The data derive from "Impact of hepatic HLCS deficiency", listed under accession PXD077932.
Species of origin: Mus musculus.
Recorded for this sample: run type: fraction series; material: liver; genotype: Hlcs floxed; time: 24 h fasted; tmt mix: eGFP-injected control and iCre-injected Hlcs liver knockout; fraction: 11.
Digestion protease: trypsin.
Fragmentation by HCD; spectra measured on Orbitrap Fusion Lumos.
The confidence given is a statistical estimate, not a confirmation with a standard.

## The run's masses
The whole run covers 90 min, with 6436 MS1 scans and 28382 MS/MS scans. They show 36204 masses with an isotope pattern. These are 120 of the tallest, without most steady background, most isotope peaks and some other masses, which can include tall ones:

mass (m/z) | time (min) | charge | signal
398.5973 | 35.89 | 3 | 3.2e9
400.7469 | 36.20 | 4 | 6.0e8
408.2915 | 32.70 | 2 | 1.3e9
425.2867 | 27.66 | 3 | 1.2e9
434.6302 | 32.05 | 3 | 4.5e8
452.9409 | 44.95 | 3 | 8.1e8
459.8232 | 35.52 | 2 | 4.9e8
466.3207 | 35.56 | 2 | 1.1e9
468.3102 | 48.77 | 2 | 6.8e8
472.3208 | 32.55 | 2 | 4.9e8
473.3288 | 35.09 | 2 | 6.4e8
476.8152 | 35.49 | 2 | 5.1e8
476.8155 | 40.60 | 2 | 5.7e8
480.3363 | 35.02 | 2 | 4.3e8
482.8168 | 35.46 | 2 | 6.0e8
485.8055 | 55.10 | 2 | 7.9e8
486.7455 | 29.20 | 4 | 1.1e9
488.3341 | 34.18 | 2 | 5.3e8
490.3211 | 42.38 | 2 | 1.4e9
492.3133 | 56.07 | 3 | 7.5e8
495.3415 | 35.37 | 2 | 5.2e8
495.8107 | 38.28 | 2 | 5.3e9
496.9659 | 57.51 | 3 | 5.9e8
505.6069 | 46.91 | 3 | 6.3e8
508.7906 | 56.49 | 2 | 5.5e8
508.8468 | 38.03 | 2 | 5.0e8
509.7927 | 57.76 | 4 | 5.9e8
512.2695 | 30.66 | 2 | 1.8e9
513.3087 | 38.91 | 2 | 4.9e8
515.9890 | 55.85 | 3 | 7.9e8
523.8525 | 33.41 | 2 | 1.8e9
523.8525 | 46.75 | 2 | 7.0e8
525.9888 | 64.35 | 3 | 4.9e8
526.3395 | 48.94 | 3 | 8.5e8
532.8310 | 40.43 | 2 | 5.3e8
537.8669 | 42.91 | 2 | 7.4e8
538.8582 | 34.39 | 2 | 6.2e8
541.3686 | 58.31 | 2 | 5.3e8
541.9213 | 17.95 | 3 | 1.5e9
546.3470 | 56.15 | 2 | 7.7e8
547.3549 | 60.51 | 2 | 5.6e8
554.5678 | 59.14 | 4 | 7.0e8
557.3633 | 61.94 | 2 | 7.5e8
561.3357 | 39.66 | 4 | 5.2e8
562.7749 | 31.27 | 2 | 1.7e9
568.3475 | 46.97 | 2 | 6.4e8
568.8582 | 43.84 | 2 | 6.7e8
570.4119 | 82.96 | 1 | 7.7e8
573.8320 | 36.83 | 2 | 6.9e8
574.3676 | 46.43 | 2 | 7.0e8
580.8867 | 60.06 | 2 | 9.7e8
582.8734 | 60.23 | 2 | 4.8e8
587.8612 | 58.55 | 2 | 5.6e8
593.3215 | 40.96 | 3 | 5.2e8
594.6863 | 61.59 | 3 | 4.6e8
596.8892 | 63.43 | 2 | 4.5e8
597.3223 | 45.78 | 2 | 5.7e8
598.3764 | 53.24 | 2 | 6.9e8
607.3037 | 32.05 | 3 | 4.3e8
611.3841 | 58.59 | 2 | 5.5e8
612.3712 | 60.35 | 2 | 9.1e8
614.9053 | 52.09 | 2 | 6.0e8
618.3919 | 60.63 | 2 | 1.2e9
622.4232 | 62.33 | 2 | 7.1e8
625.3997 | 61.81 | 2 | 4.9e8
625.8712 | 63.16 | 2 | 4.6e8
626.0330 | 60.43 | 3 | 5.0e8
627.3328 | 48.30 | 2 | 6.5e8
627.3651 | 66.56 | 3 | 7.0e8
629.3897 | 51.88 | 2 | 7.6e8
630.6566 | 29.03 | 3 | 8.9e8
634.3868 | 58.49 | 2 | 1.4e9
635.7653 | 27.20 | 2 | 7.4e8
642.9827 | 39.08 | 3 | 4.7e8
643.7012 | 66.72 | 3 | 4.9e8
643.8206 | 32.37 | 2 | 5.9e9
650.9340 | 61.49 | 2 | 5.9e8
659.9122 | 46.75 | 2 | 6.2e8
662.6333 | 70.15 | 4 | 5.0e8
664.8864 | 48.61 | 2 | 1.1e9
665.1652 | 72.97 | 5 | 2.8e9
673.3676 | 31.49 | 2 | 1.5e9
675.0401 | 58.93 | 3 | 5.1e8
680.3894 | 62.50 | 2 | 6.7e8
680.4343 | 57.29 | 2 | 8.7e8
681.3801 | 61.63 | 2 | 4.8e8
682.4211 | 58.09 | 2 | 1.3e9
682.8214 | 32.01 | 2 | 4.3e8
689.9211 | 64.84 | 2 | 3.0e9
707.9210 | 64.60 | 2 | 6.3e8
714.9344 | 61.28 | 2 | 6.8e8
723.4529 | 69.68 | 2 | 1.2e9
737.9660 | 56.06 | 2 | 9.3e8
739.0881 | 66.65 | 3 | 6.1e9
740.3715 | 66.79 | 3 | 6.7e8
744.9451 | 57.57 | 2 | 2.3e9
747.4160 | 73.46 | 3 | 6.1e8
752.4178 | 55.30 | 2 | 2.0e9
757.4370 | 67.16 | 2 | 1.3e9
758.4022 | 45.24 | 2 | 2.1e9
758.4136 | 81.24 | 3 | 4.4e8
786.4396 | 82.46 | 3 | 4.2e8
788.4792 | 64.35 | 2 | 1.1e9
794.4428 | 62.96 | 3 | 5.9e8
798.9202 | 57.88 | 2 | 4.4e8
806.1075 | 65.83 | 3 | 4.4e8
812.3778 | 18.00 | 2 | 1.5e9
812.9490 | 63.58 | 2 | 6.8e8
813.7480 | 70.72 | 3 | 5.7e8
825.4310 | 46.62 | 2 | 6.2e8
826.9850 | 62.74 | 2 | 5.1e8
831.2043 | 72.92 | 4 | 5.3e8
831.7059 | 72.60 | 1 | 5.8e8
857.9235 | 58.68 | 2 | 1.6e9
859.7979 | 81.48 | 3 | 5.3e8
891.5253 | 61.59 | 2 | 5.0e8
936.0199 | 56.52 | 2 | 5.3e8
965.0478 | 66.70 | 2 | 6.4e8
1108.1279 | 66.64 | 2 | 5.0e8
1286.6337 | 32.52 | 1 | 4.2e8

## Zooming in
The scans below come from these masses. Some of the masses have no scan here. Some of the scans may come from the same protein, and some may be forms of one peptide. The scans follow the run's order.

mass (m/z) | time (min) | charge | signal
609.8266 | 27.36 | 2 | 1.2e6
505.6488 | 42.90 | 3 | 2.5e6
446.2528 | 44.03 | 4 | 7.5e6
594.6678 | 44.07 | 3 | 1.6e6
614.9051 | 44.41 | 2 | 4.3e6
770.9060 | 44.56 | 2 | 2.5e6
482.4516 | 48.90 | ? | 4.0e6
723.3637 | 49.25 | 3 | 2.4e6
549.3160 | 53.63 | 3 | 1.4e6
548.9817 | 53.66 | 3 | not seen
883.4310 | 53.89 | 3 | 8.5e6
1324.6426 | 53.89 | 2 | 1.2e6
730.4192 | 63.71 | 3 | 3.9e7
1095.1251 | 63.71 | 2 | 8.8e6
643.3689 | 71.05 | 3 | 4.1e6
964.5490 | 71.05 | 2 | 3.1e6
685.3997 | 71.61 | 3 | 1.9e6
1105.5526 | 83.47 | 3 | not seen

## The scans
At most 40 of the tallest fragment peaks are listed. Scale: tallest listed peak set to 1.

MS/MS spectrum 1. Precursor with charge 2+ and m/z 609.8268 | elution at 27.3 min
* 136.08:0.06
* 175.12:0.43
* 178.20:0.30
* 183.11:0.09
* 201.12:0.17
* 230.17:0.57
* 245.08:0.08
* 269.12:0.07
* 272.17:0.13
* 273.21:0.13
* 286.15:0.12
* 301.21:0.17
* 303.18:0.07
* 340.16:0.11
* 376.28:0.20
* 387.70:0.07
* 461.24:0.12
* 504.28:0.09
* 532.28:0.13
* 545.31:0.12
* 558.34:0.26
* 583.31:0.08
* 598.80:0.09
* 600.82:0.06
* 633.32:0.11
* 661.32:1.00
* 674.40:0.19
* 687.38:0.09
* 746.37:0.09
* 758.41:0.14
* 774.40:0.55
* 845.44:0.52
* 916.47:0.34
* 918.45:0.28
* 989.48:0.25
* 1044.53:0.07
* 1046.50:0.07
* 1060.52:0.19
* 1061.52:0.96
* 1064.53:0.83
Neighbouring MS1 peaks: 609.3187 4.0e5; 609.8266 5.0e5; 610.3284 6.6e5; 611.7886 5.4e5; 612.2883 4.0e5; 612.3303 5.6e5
Rank 1: (tmt)-AC(cam)AEIAAQR
P(correct): 99%
Fragment assignments:
175.12: y1
230.17: cleaved tag
273.21: a1
286.15: y2-NH3
301.21: b1
303.18: y2
461.24: b2
504.28: a3
532.28: b3
558.34: y5
600.82: p-H2O^2
633.32: a4
661.32: b4
687.38: y6
758.41: y7
774.40: b5
845.44: b6
916.47: b7
918.45: y8
1044.53: b8

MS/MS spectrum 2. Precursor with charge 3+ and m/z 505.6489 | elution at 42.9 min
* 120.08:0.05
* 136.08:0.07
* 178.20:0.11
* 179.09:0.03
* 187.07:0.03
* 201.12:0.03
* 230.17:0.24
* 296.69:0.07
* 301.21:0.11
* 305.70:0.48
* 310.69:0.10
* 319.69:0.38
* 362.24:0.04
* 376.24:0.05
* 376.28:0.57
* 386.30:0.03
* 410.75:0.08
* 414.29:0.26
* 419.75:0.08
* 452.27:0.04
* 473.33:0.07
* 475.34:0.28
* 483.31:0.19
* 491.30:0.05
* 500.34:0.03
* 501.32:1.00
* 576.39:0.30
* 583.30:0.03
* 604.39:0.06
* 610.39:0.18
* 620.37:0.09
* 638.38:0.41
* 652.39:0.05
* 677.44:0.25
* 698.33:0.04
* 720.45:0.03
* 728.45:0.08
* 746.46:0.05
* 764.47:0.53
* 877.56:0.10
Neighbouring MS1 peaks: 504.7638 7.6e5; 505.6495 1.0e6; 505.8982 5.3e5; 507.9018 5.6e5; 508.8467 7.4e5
Rank 1: (tmt)-ALSHLSTTVK(tmt)
P(correct): 99%
Fragment assignments:
201.12: int LS
230.17: cleaved tag
301.21: b1
310.69: b4-H2O^2
319.69: b4^2
376.24: b5^2
376.28: y1
386.30: a2
410.75: b6-H2O^2
414.29: b2
419.75: b6^2
473.33: a3
475.34: y2
483.31: b3-H2O
501.32: b3
576.39: y3
610.39: a4
620.37: b4-H2O
638.38: b4
677.44: y4
746.46: y5-H2O
764.47: y5
877.56: y6

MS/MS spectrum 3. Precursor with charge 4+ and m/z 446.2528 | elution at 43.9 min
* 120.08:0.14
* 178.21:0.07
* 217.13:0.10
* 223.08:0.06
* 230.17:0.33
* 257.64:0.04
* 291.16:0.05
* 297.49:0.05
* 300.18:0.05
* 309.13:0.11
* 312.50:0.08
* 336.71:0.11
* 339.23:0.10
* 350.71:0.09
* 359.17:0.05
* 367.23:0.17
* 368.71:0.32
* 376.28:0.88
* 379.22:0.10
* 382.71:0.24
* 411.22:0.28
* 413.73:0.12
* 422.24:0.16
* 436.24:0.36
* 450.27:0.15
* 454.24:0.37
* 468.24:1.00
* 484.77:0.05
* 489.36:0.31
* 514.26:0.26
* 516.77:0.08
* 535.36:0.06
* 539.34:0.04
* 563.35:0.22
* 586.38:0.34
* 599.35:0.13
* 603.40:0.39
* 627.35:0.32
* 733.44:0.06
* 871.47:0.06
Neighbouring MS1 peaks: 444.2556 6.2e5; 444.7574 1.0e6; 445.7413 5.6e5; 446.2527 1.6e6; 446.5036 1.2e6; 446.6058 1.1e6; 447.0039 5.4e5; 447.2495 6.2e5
Rank 1: (tmt)-HM(ox)IHGNPFNLK(tmt)
P(correct): 99%
Fragment assignments:
120.08: F immonium
230.17: cleaved tag
257.64: b2^2
309.13: int HGN
312.50: b6^3
339.23: a1
359.17: int NPF
367.23: b1
376.28: y1
382.71: b4^2
411.22: b5^2
450.27: b2-CH4SO
468.24: b6^2
489.36: y2
514.26: b2
516.77: b7^2
563.35: b3-CH4SO
586.38: y3-NH3
599.35: a3
603.40: y3
627.35: b3
733.44: y4-NH3
871.47: b6-CH4SO

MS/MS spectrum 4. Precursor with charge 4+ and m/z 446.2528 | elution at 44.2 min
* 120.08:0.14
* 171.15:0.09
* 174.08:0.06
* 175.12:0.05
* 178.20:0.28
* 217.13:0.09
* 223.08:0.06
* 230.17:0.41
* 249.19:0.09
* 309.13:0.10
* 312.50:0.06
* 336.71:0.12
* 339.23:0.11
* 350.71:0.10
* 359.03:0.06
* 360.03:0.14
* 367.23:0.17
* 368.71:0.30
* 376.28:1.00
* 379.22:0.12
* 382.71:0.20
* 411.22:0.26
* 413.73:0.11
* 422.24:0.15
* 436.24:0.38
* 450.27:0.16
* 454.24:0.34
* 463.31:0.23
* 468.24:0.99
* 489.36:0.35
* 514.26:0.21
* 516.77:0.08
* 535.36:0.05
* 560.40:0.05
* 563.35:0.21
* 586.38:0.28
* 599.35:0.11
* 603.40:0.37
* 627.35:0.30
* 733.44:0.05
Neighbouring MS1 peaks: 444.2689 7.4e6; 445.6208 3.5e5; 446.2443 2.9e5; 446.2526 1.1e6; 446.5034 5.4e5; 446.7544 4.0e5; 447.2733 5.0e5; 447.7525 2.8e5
The same precursor as scan 3 and at about the same time. Shared peaks include scan 3's b4^2, b5^2, b6^2, b6^3, b7^2, y1, y2 and y3.
Rank 1: (tmt)-HM(ox)IHGNPFNLK(tmt)
P(correct): 99%
Fragment assignments:
120.08: F immonium
230.17: cleaved tag
309.13: int HGN
312.50: b6^3
339.23: a1
367.23: b1
376.28: y1
382.71: b4^2
411.22: b5^2
450.27: b2-CH4SO
468.24: b6^2
489.36: y2
514.26: b2
516.77: b7^2
563.35: b3-CH4SO
586.38: y3-NH3
599.35: a3
603.40: y3
627.35: b3
733.44: y4-NH3

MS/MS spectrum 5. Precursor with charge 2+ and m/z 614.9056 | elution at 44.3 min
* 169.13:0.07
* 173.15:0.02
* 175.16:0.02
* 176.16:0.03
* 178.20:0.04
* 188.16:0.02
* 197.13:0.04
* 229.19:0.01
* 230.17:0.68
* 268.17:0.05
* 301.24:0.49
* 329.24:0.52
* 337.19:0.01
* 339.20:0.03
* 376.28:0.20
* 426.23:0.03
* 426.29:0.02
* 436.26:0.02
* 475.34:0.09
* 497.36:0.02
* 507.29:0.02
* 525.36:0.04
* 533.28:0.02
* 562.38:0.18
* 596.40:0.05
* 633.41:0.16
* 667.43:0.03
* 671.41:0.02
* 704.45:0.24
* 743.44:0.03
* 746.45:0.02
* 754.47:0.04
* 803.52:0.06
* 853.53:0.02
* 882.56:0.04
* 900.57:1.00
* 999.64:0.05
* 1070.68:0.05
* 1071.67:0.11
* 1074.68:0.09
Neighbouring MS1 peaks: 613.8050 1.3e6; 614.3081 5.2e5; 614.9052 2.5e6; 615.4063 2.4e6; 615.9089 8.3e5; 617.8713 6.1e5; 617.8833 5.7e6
Rank 1: (tmt)-VPVAASVK(tmt)
P(correct): 99%
Fragment assignments:
169.13: int PV-CO
197.13: int PV
230.17: cleaved tag
268.17: int PVA
301.24: a1
329.24: b1
339.20: int PVAA
376.28: y1
426.23: int PVAAS
426.29: b2
475.34: y2
497.36: a3
525.36: b3
562.38: y3
596.40: b4
633.41: y4
667.43: b5
704.45: y5
754.47: b6
803.52: y6
853.53: b7
882.56: y7-H2O
900.57: y7

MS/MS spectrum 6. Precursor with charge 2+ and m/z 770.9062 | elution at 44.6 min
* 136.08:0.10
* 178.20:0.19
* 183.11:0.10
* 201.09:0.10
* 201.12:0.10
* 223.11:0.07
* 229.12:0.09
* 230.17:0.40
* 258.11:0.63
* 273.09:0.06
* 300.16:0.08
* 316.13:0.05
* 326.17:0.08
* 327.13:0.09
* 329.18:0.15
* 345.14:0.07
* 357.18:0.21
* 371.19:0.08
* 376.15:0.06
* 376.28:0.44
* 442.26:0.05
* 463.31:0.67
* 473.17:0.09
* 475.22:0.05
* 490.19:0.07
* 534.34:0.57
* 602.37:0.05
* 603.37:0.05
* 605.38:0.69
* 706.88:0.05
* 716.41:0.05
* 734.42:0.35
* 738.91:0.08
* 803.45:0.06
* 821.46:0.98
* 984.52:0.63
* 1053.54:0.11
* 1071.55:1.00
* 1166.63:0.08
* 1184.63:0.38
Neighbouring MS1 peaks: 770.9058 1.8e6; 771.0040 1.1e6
Rank 1: GAEVLSYSEAASK(tmt)
P(correct): 99%
Fragment assignments:
136.08: Y immonium
183.11: int LS-H2O
201.09: int AE
201.12: int LS
229.12: int EV
230.17: cleaved tag
258.11: b3
300.16: int AEV
329.18: a4
357.18: b4
376.28: y1
463.31: y2
534.34: y3
605.38: y4
706.88: y11^2
716.41: y5-H2O
734.42: y5
803.45: y6-H2O
821.46: y6
984.52: y7
1053.54: y8-H2O
1071.55: y8
1166.63: y9-H2O
1184.63: y9

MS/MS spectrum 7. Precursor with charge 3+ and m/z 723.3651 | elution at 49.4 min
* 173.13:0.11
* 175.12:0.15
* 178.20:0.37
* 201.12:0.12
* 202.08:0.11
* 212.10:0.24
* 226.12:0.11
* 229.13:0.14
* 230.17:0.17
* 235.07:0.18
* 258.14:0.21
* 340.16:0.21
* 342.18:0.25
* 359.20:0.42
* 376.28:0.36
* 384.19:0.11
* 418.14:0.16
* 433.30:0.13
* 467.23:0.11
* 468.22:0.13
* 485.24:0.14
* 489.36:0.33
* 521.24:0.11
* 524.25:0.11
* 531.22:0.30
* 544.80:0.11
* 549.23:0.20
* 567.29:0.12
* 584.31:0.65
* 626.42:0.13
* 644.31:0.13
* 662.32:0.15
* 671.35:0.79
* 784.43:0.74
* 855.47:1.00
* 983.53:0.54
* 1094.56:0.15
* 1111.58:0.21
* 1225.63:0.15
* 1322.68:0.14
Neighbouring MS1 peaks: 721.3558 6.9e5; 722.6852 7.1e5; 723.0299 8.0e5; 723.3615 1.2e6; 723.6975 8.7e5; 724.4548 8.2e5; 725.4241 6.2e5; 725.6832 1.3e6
Rank 1: M(ox)SGGSLIPSPNQQALSPQPSR
P(correct): 99%
Fragment assignments:
173.13: int SL-CO
175.12: y1
201.12: int SL
202.08: int SGG
212.10: int PN
226.12: int PQ
235.07: b2
258.14: int GSL
340.16: int PNQ
342.18: y3-NH3
359.20: y3
418.14: b5-H2O
468.22: int PNQQ
485.24: b6-CH4SO
521.24: a6
524.25: int PSPNQ
531.22: b6-H2O
549.23: b6
567.29: y5-NH3
584.31: y5
644.31: b7-H2O
662.32: b7
671.35: y6
784.43: y7
855.47: y8
983.53: y9
1094.56: y10-NH3
1111.58: y10
1225.63: y11
1322.68: y12

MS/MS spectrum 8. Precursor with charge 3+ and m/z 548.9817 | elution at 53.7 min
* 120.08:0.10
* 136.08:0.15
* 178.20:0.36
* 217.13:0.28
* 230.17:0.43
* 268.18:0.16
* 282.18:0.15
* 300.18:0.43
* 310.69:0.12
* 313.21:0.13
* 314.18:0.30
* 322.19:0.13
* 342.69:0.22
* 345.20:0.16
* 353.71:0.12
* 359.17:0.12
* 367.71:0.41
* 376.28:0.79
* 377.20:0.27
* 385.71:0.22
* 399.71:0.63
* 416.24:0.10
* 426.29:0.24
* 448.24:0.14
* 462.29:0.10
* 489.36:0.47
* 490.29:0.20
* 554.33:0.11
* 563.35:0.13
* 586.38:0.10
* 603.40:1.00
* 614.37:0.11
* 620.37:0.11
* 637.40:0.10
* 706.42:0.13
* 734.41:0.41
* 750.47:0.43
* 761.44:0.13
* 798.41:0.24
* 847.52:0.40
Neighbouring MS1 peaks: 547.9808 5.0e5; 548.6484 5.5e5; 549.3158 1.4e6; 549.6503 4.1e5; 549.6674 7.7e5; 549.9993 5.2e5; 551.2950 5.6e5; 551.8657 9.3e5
Relative to scan 3, the neutral mass is about 137.06 Da lighter. Recurring here: scan 3's y1, y2 and y3. Shifted by that mass, divided by the ion's charge: scan 3's b2 to 377.20 (b1 here), b3 to 490.29 (b2 here), b4^2 to 314.18 (b3^2 here), b5^2 to 342.69 (b4^2 here), b6^2 to 399.71 (b5^2 here).
Rank 1: (tmt)-M(ox)IHGNPFNLK(tmt)
P(correct): 99%
Fragment assignments:
120.08: F immonium
230.17: cleaved tag
314.18: b3^2
342.69: b4^2
359.17: int NPF
376.28: y1
377.20: b1
399.71: b5^2
426.29: b2-CH4SO
448.24: b6^2
462.29: a2
489.36: y2
490.29: b2
563.35: b3-CH4SO
586.38: y3-NH3
603.40: y3
620.37: b4-CH4SO
734.41: b5-CH4SO
750.47: y4
798.41: b5
847.52: y5

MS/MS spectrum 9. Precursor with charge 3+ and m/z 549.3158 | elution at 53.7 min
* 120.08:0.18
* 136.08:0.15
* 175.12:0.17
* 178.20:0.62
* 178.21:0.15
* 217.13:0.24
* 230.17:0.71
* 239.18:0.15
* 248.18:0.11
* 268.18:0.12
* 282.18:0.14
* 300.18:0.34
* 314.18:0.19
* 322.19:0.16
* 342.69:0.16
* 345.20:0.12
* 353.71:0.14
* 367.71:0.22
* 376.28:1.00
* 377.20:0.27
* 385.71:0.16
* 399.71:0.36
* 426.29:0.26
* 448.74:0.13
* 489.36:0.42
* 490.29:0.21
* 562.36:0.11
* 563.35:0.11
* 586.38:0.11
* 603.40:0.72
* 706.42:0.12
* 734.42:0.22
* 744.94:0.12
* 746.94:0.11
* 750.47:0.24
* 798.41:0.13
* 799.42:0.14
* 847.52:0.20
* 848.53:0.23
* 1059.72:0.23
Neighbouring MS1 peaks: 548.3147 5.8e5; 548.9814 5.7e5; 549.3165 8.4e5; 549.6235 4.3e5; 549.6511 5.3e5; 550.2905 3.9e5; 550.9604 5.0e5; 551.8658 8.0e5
Rank 1: (tmt)-M(ox)IHGNPFNLK(tmt) selected as M+1
P(correct): 99%
Fragment assignments:
120.08: F immonium
230.17: cleaved tag
314.18: b3^2
342.69: b4^2
376.28: y1
377.20: b1
399.71: b5^2
426.29: b2-CH4SO
489.36: y2
490.29: b2
563.35: b3-CH4SO
586.38: y3-NH3
603.40: y3
734.42: b5-CH4SO
750.47: y4
798.41: b5
799.42: b5 13C
847.52: y5
848.53: y5 13C

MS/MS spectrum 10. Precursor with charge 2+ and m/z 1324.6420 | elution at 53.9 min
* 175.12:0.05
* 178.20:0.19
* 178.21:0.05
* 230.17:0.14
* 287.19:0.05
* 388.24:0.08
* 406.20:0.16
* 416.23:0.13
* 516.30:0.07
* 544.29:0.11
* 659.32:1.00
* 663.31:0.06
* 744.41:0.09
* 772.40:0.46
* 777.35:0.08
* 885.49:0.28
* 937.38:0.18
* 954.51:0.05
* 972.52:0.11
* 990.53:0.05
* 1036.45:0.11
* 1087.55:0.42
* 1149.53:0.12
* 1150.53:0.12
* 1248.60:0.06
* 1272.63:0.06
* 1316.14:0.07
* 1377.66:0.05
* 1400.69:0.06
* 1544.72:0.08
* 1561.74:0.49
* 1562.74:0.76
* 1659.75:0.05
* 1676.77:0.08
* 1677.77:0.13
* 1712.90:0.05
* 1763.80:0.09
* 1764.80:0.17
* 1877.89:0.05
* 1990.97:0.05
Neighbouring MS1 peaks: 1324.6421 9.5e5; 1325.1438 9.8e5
Rank 1: (tmt)-GEQDLISN(deam)GQQVLVC(cam)NQEGSSR
P(correct): 99%
Fragment assignments:
175.12: y1
230.17: cleaved tag
287.19: b1
388.24: a2
406.20: y4
416.23: b2
516.30: a3
544.29: b3
659.32: b4
663.31: y6
744.41: a5
772.40: b5
777.35: y7
885.49: b6
937.38: y8
954.51: b7-H2O
972.52: b7
1036.45: y9
1087.55: b8
1149.53: y10
1150.53: y10 13C
1248.60: y11
1272.63: b10
1316.14: p-NH3^2
1400.69: b11
1544.72: y14-NH3
1561.74: y14
1562.74: y14 13C
1659.75: y15-NH3
1676.77: y15
1677.77: y15 13C
1763.80: y16
1764.80: y16 13C

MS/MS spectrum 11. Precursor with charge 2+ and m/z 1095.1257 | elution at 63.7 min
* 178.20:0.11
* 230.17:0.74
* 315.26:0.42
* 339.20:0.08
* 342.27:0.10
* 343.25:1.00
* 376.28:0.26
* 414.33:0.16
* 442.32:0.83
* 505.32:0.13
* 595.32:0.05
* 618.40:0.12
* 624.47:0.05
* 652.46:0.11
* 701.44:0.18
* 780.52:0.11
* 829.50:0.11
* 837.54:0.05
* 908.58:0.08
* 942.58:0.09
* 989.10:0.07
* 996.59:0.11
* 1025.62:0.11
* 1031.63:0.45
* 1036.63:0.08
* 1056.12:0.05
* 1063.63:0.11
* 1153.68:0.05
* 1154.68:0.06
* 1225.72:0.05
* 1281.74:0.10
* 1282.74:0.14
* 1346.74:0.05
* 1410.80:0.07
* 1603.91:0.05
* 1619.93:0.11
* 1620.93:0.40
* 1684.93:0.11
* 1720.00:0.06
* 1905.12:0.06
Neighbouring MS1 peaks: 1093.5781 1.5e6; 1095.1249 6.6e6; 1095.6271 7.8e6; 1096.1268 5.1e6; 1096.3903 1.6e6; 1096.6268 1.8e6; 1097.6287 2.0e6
Rank 1: (tmt)-IVPLQGAQM(ox)LQM(ox)LEK(tmt)
P(correct): 99%
Fragment assignments:
230.17: cleaved tag
315.26: a1
339.20: int PLQ
343.25: b1
376.28: y1
414.33: a2
442.32: b2
505.32: y2
595.32: int PLQGAQ
618.40: y3
624.47: a4
652.46: b4
701.44: y4-CH4SO
780.52: b5
829.50: y5-CH4SO
837.54: b6
908.58: b7
942.58: y6-CH4SO
1036.63: b8
1620.93: b13-CH4SO
1684.93: b13

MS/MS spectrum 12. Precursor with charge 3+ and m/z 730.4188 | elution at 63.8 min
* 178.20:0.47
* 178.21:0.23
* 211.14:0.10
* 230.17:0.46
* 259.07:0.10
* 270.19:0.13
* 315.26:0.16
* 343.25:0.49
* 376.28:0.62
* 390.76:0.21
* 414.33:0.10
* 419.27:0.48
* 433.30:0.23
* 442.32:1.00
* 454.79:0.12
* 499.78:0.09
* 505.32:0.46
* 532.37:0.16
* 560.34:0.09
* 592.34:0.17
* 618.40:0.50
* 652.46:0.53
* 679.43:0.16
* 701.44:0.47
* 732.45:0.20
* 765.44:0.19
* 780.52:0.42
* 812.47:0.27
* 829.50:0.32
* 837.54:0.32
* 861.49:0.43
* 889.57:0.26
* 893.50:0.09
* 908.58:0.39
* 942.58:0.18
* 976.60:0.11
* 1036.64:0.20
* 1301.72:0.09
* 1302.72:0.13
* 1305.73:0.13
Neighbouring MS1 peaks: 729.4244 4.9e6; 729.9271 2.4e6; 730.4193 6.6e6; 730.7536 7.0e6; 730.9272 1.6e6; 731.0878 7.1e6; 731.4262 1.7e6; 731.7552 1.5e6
The same neutral mass as scan 11, in a different charge state and at about the same time. The peaks in common include scan 11's b4, b5, b6, b7, b8, y1, y2 and y3.
Rank 1: (tmt)-IVPLQGAQM(ox)LQM(ox)LEK(tmt)
P(correct): 99%
Fragment assignments:
211.14: int PL
230.17: cleaved tag
315.26: a1
343.25: b1
376.28: y1
414.33: a2
442.32: b2
505.32: y2
618.40: y3
652.46: b4
701.44: y4-CH4SO
765.44: y4
780.52: b5
829.50: y5-CH4SO
837.54: b6
893.50: y5
908.58: b7
942.58: y6-CH4SO
1036.64: b8

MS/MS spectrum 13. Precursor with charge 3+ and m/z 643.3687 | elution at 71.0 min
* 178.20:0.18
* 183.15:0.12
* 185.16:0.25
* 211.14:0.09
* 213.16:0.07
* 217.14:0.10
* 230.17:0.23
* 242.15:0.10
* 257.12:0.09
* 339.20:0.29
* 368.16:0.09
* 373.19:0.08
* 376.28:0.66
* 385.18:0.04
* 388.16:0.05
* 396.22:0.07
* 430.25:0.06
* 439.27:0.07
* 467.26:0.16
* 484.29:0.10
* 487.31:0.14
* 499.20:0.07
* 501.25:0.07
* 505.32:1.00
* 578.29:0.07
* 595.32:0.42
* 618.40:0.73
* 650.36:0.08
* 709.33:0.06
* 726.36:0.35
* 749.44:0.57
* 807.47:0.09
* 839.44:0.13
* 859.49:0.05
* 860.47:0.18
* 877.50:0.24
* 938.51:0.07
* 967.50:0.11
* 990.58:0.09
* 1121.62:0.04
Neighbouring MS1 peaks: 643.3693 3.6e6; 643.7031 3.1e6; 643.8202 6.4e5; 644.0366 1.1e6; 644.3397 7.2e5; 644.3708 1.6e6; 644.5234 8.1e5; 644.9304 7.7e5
Compared with scan 12, the neutral mass is about 261.15 Da lighter. Recurring here: that scan's y1, y2 and y3.
Rank 1: IVPLQGAQMLQMLEK(tmt)
P(correct): 99%
Fragment assignments:
183.15: int PL-CO
185.16: a2
211.14: int PL
213.16: b2
230.17: cleaved tag
242.15: int LQ
257.12: int QGA
339.20: int PLQ
373.19: int QML
376.28: y1
385.18: int QGAQ
388.16: int GAQM
396.22: int PLQG
430.25: y5-H2O^2
467.26: int PLQGA
487.31: y2-H2O
501.25: int QMLQ
505.32: y2
595.32: int PLQGAQ
618.40: y3
749.44: y4
807.47: b8
859.49: y5-H2O
860.47: y5-NH3
877.50: y5
938.51: b9
990.58: y6
1121.62: y7

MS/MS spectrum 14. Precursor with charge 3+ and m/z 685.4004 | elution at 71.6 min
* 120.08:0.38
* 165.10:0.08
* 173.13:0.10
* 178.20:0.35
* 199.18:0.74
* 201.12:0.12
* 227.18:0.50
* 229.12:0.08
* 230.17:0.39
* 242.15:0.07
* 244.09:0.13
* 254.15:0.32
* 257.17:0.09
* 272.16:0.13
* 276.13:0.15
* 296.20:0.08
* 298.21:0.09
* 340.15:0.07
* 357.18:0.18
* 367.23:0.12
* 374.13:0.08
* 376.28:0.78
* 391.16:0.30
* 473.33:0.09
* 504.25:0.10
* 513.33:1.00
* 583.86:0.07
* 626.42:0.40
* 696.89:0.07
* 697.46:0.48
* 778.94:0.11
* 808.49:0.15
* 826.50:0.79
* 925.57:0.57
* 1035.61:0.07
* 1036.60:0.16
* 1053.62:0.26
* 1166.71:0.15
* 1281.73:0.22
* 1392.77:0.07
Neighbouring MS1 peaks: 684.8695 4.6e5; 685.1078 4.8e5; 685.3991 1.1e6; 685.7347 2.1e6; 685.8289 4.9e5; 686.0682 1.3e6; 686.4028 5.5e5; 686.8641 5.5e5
Rank 1: LLASLFQDLQVEALHK(tmt)
P(correct): 99%
Fragment assignments:
120.08: F immonium
173.13: int SL-CO
199.18: a2
201.12: int SL
227.18: b2
229.12: int DL
230.17: cleaved tag
242.15: int LQ
244.09: int QD
254.15: int LAS-H2O
257.17: y2^2
272.16: int LAS
276.13: int FQ
298.21: b3
357.18: int QDL
367.23: b4-H2O
376.28: y1
391.16: int FQD
504.25: int LFQD
513.33: y2
583.86: y8^2
626.42: y3
696.89: y10-NH3^2
697.46: y4
778.94: y11^2
808.49: y5-H2O
826.50: y5
925.57: y6
1035.61: y7-H2O
1036.60: y7-NH3
1053.62: y7
1166.71: y8
1281.73: y9
1392.77: y10-NH3

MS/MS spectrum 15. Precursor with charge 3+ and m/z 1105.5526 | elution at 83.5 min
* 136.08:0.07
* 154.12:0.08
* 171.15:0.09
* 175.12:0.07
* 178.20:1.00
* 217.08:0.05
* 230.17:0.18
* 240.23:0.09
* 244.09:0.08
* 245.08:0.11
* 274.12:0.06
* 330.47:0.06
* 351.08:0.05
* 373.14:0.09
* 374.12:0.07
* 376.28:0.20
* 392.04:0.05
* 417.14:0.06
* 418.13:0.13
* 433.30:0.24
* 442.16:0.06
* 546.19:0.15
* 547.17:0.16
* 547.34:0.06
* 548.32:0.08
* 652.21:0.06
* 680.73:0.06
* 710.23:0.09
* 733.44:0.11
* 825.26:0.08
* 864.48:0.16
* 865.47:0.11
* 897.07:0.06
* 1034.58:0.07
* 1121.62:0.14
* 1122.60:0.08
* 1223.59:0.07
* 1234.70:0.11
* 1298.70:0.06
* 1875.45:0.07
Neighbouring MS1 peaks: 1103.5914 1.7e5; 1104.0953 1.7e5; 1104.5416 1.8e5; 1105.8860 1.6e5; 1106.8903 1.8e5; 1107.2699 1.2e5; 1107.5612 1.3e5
Rank 1: (ac)-MDEEYDVIVLGTGLTEC(cam)ILSGIMSVNGK(tmt)
P(correct): 90%
Fragment assignments:
136.08: Y immonium
230.17: cleaved tag
374.12: int DEE
376.28: y1
418.13: b3
433.30: y2
547.17: b4
547.34: y3
710.23: b5
733.44: y5
825.26: b6
864.48: y6
1034.58: y8
1121.62: y9
1234.70: y10

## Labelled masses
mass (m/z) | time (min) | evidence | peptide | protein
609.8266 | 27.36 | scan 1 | (tmt)-AC(cam)AEIAAQR | Ubr4
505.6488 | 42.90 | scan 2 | (tmt)-ALSHLSTTVK(tmt) | Rapgef4
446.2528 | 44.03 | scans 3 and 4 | (tmt)-HM(ox)IHGNPFNLK(tmt) | Glyat
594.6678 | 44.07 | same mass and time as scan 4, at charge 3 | (tmt)-HM(ox)IHGNPFNLK(tmt) | Glyat
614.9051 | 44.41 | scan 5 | (tmt)-VPVAASVK(tmt) | Rapgef4
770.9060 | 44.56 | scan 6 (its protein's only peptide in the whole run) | GAEVLSYSEAASK(tmt) | Steap4 (rests on one peptide)
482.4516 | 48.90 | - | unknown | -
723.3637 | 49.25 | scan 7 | M(ox)SGGSLIPSPNQQALSPQPSR | Mavs
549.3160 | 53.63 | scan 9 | (tmt)-M(ox)IHGNPFNLK(tmt) selected as M+1 | Glyat
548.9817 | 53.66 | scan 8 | (tmt)-M(ox)IHGNPFNLK(tmt) | Glyat
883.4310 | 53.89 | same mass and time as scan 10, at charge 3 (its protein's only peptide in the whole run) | (tmt)-GEQDLISN(deam)GQQVLVC(cam)NQEGSSR | Naxd (rests on one peptide)
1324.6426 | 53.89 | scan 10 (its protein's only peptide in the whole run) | (tmt)-GEQDLISN(deam)GQQVLVC(cam)NQEGSSR | Naxd (rests on one peptide)
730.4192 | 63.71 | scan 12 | (tmt)-IVPLQGAQM(ox)LQM(ox)LEK(tmt) | Glyat
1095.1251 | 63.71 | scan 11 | (tmt)-IVPLQGAQM(ox)LQM(ox)LEK(tmt) | Glyat
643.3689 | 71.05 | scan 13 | IVPLQGAQMLQMLEK(tmt) | Glyat
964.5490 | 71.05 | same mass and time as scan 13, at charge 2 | IVPLQGAQMLQMLEK(tmt) | Glyat
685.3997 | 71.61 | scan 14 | LLASLFQDLQVEALHK(tmt) | Ubr4
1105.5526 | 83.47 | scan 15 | (ac)-MDEEYDVIVLGTGLTEC(cam)ILSGIMSVNGK(tmt) | Gdi1

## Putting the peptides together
- Scans 1 and 14: 2 peptides of E3 ubiquitin-protein ligase UBR4 (Ubr4, A2AN08). These scans cover residues 483-498 and 3275-3283 of its 5180 residues.
- Scans 2 and 5: 2 peptides of Rap guanine nucleotide exchange factor 4 (Rapgef4, Q9EQZ6). These scans cover residues 356-365 and 686-693 of its 1011 residues.
- Scans 3, 4, 8, 9, 11, 12 and 13: 3 peptides of Glycine N-acyltransferase (Glyat, Q91XE0). These scans cover residues 2-16 and 34-44 of its 296 residues.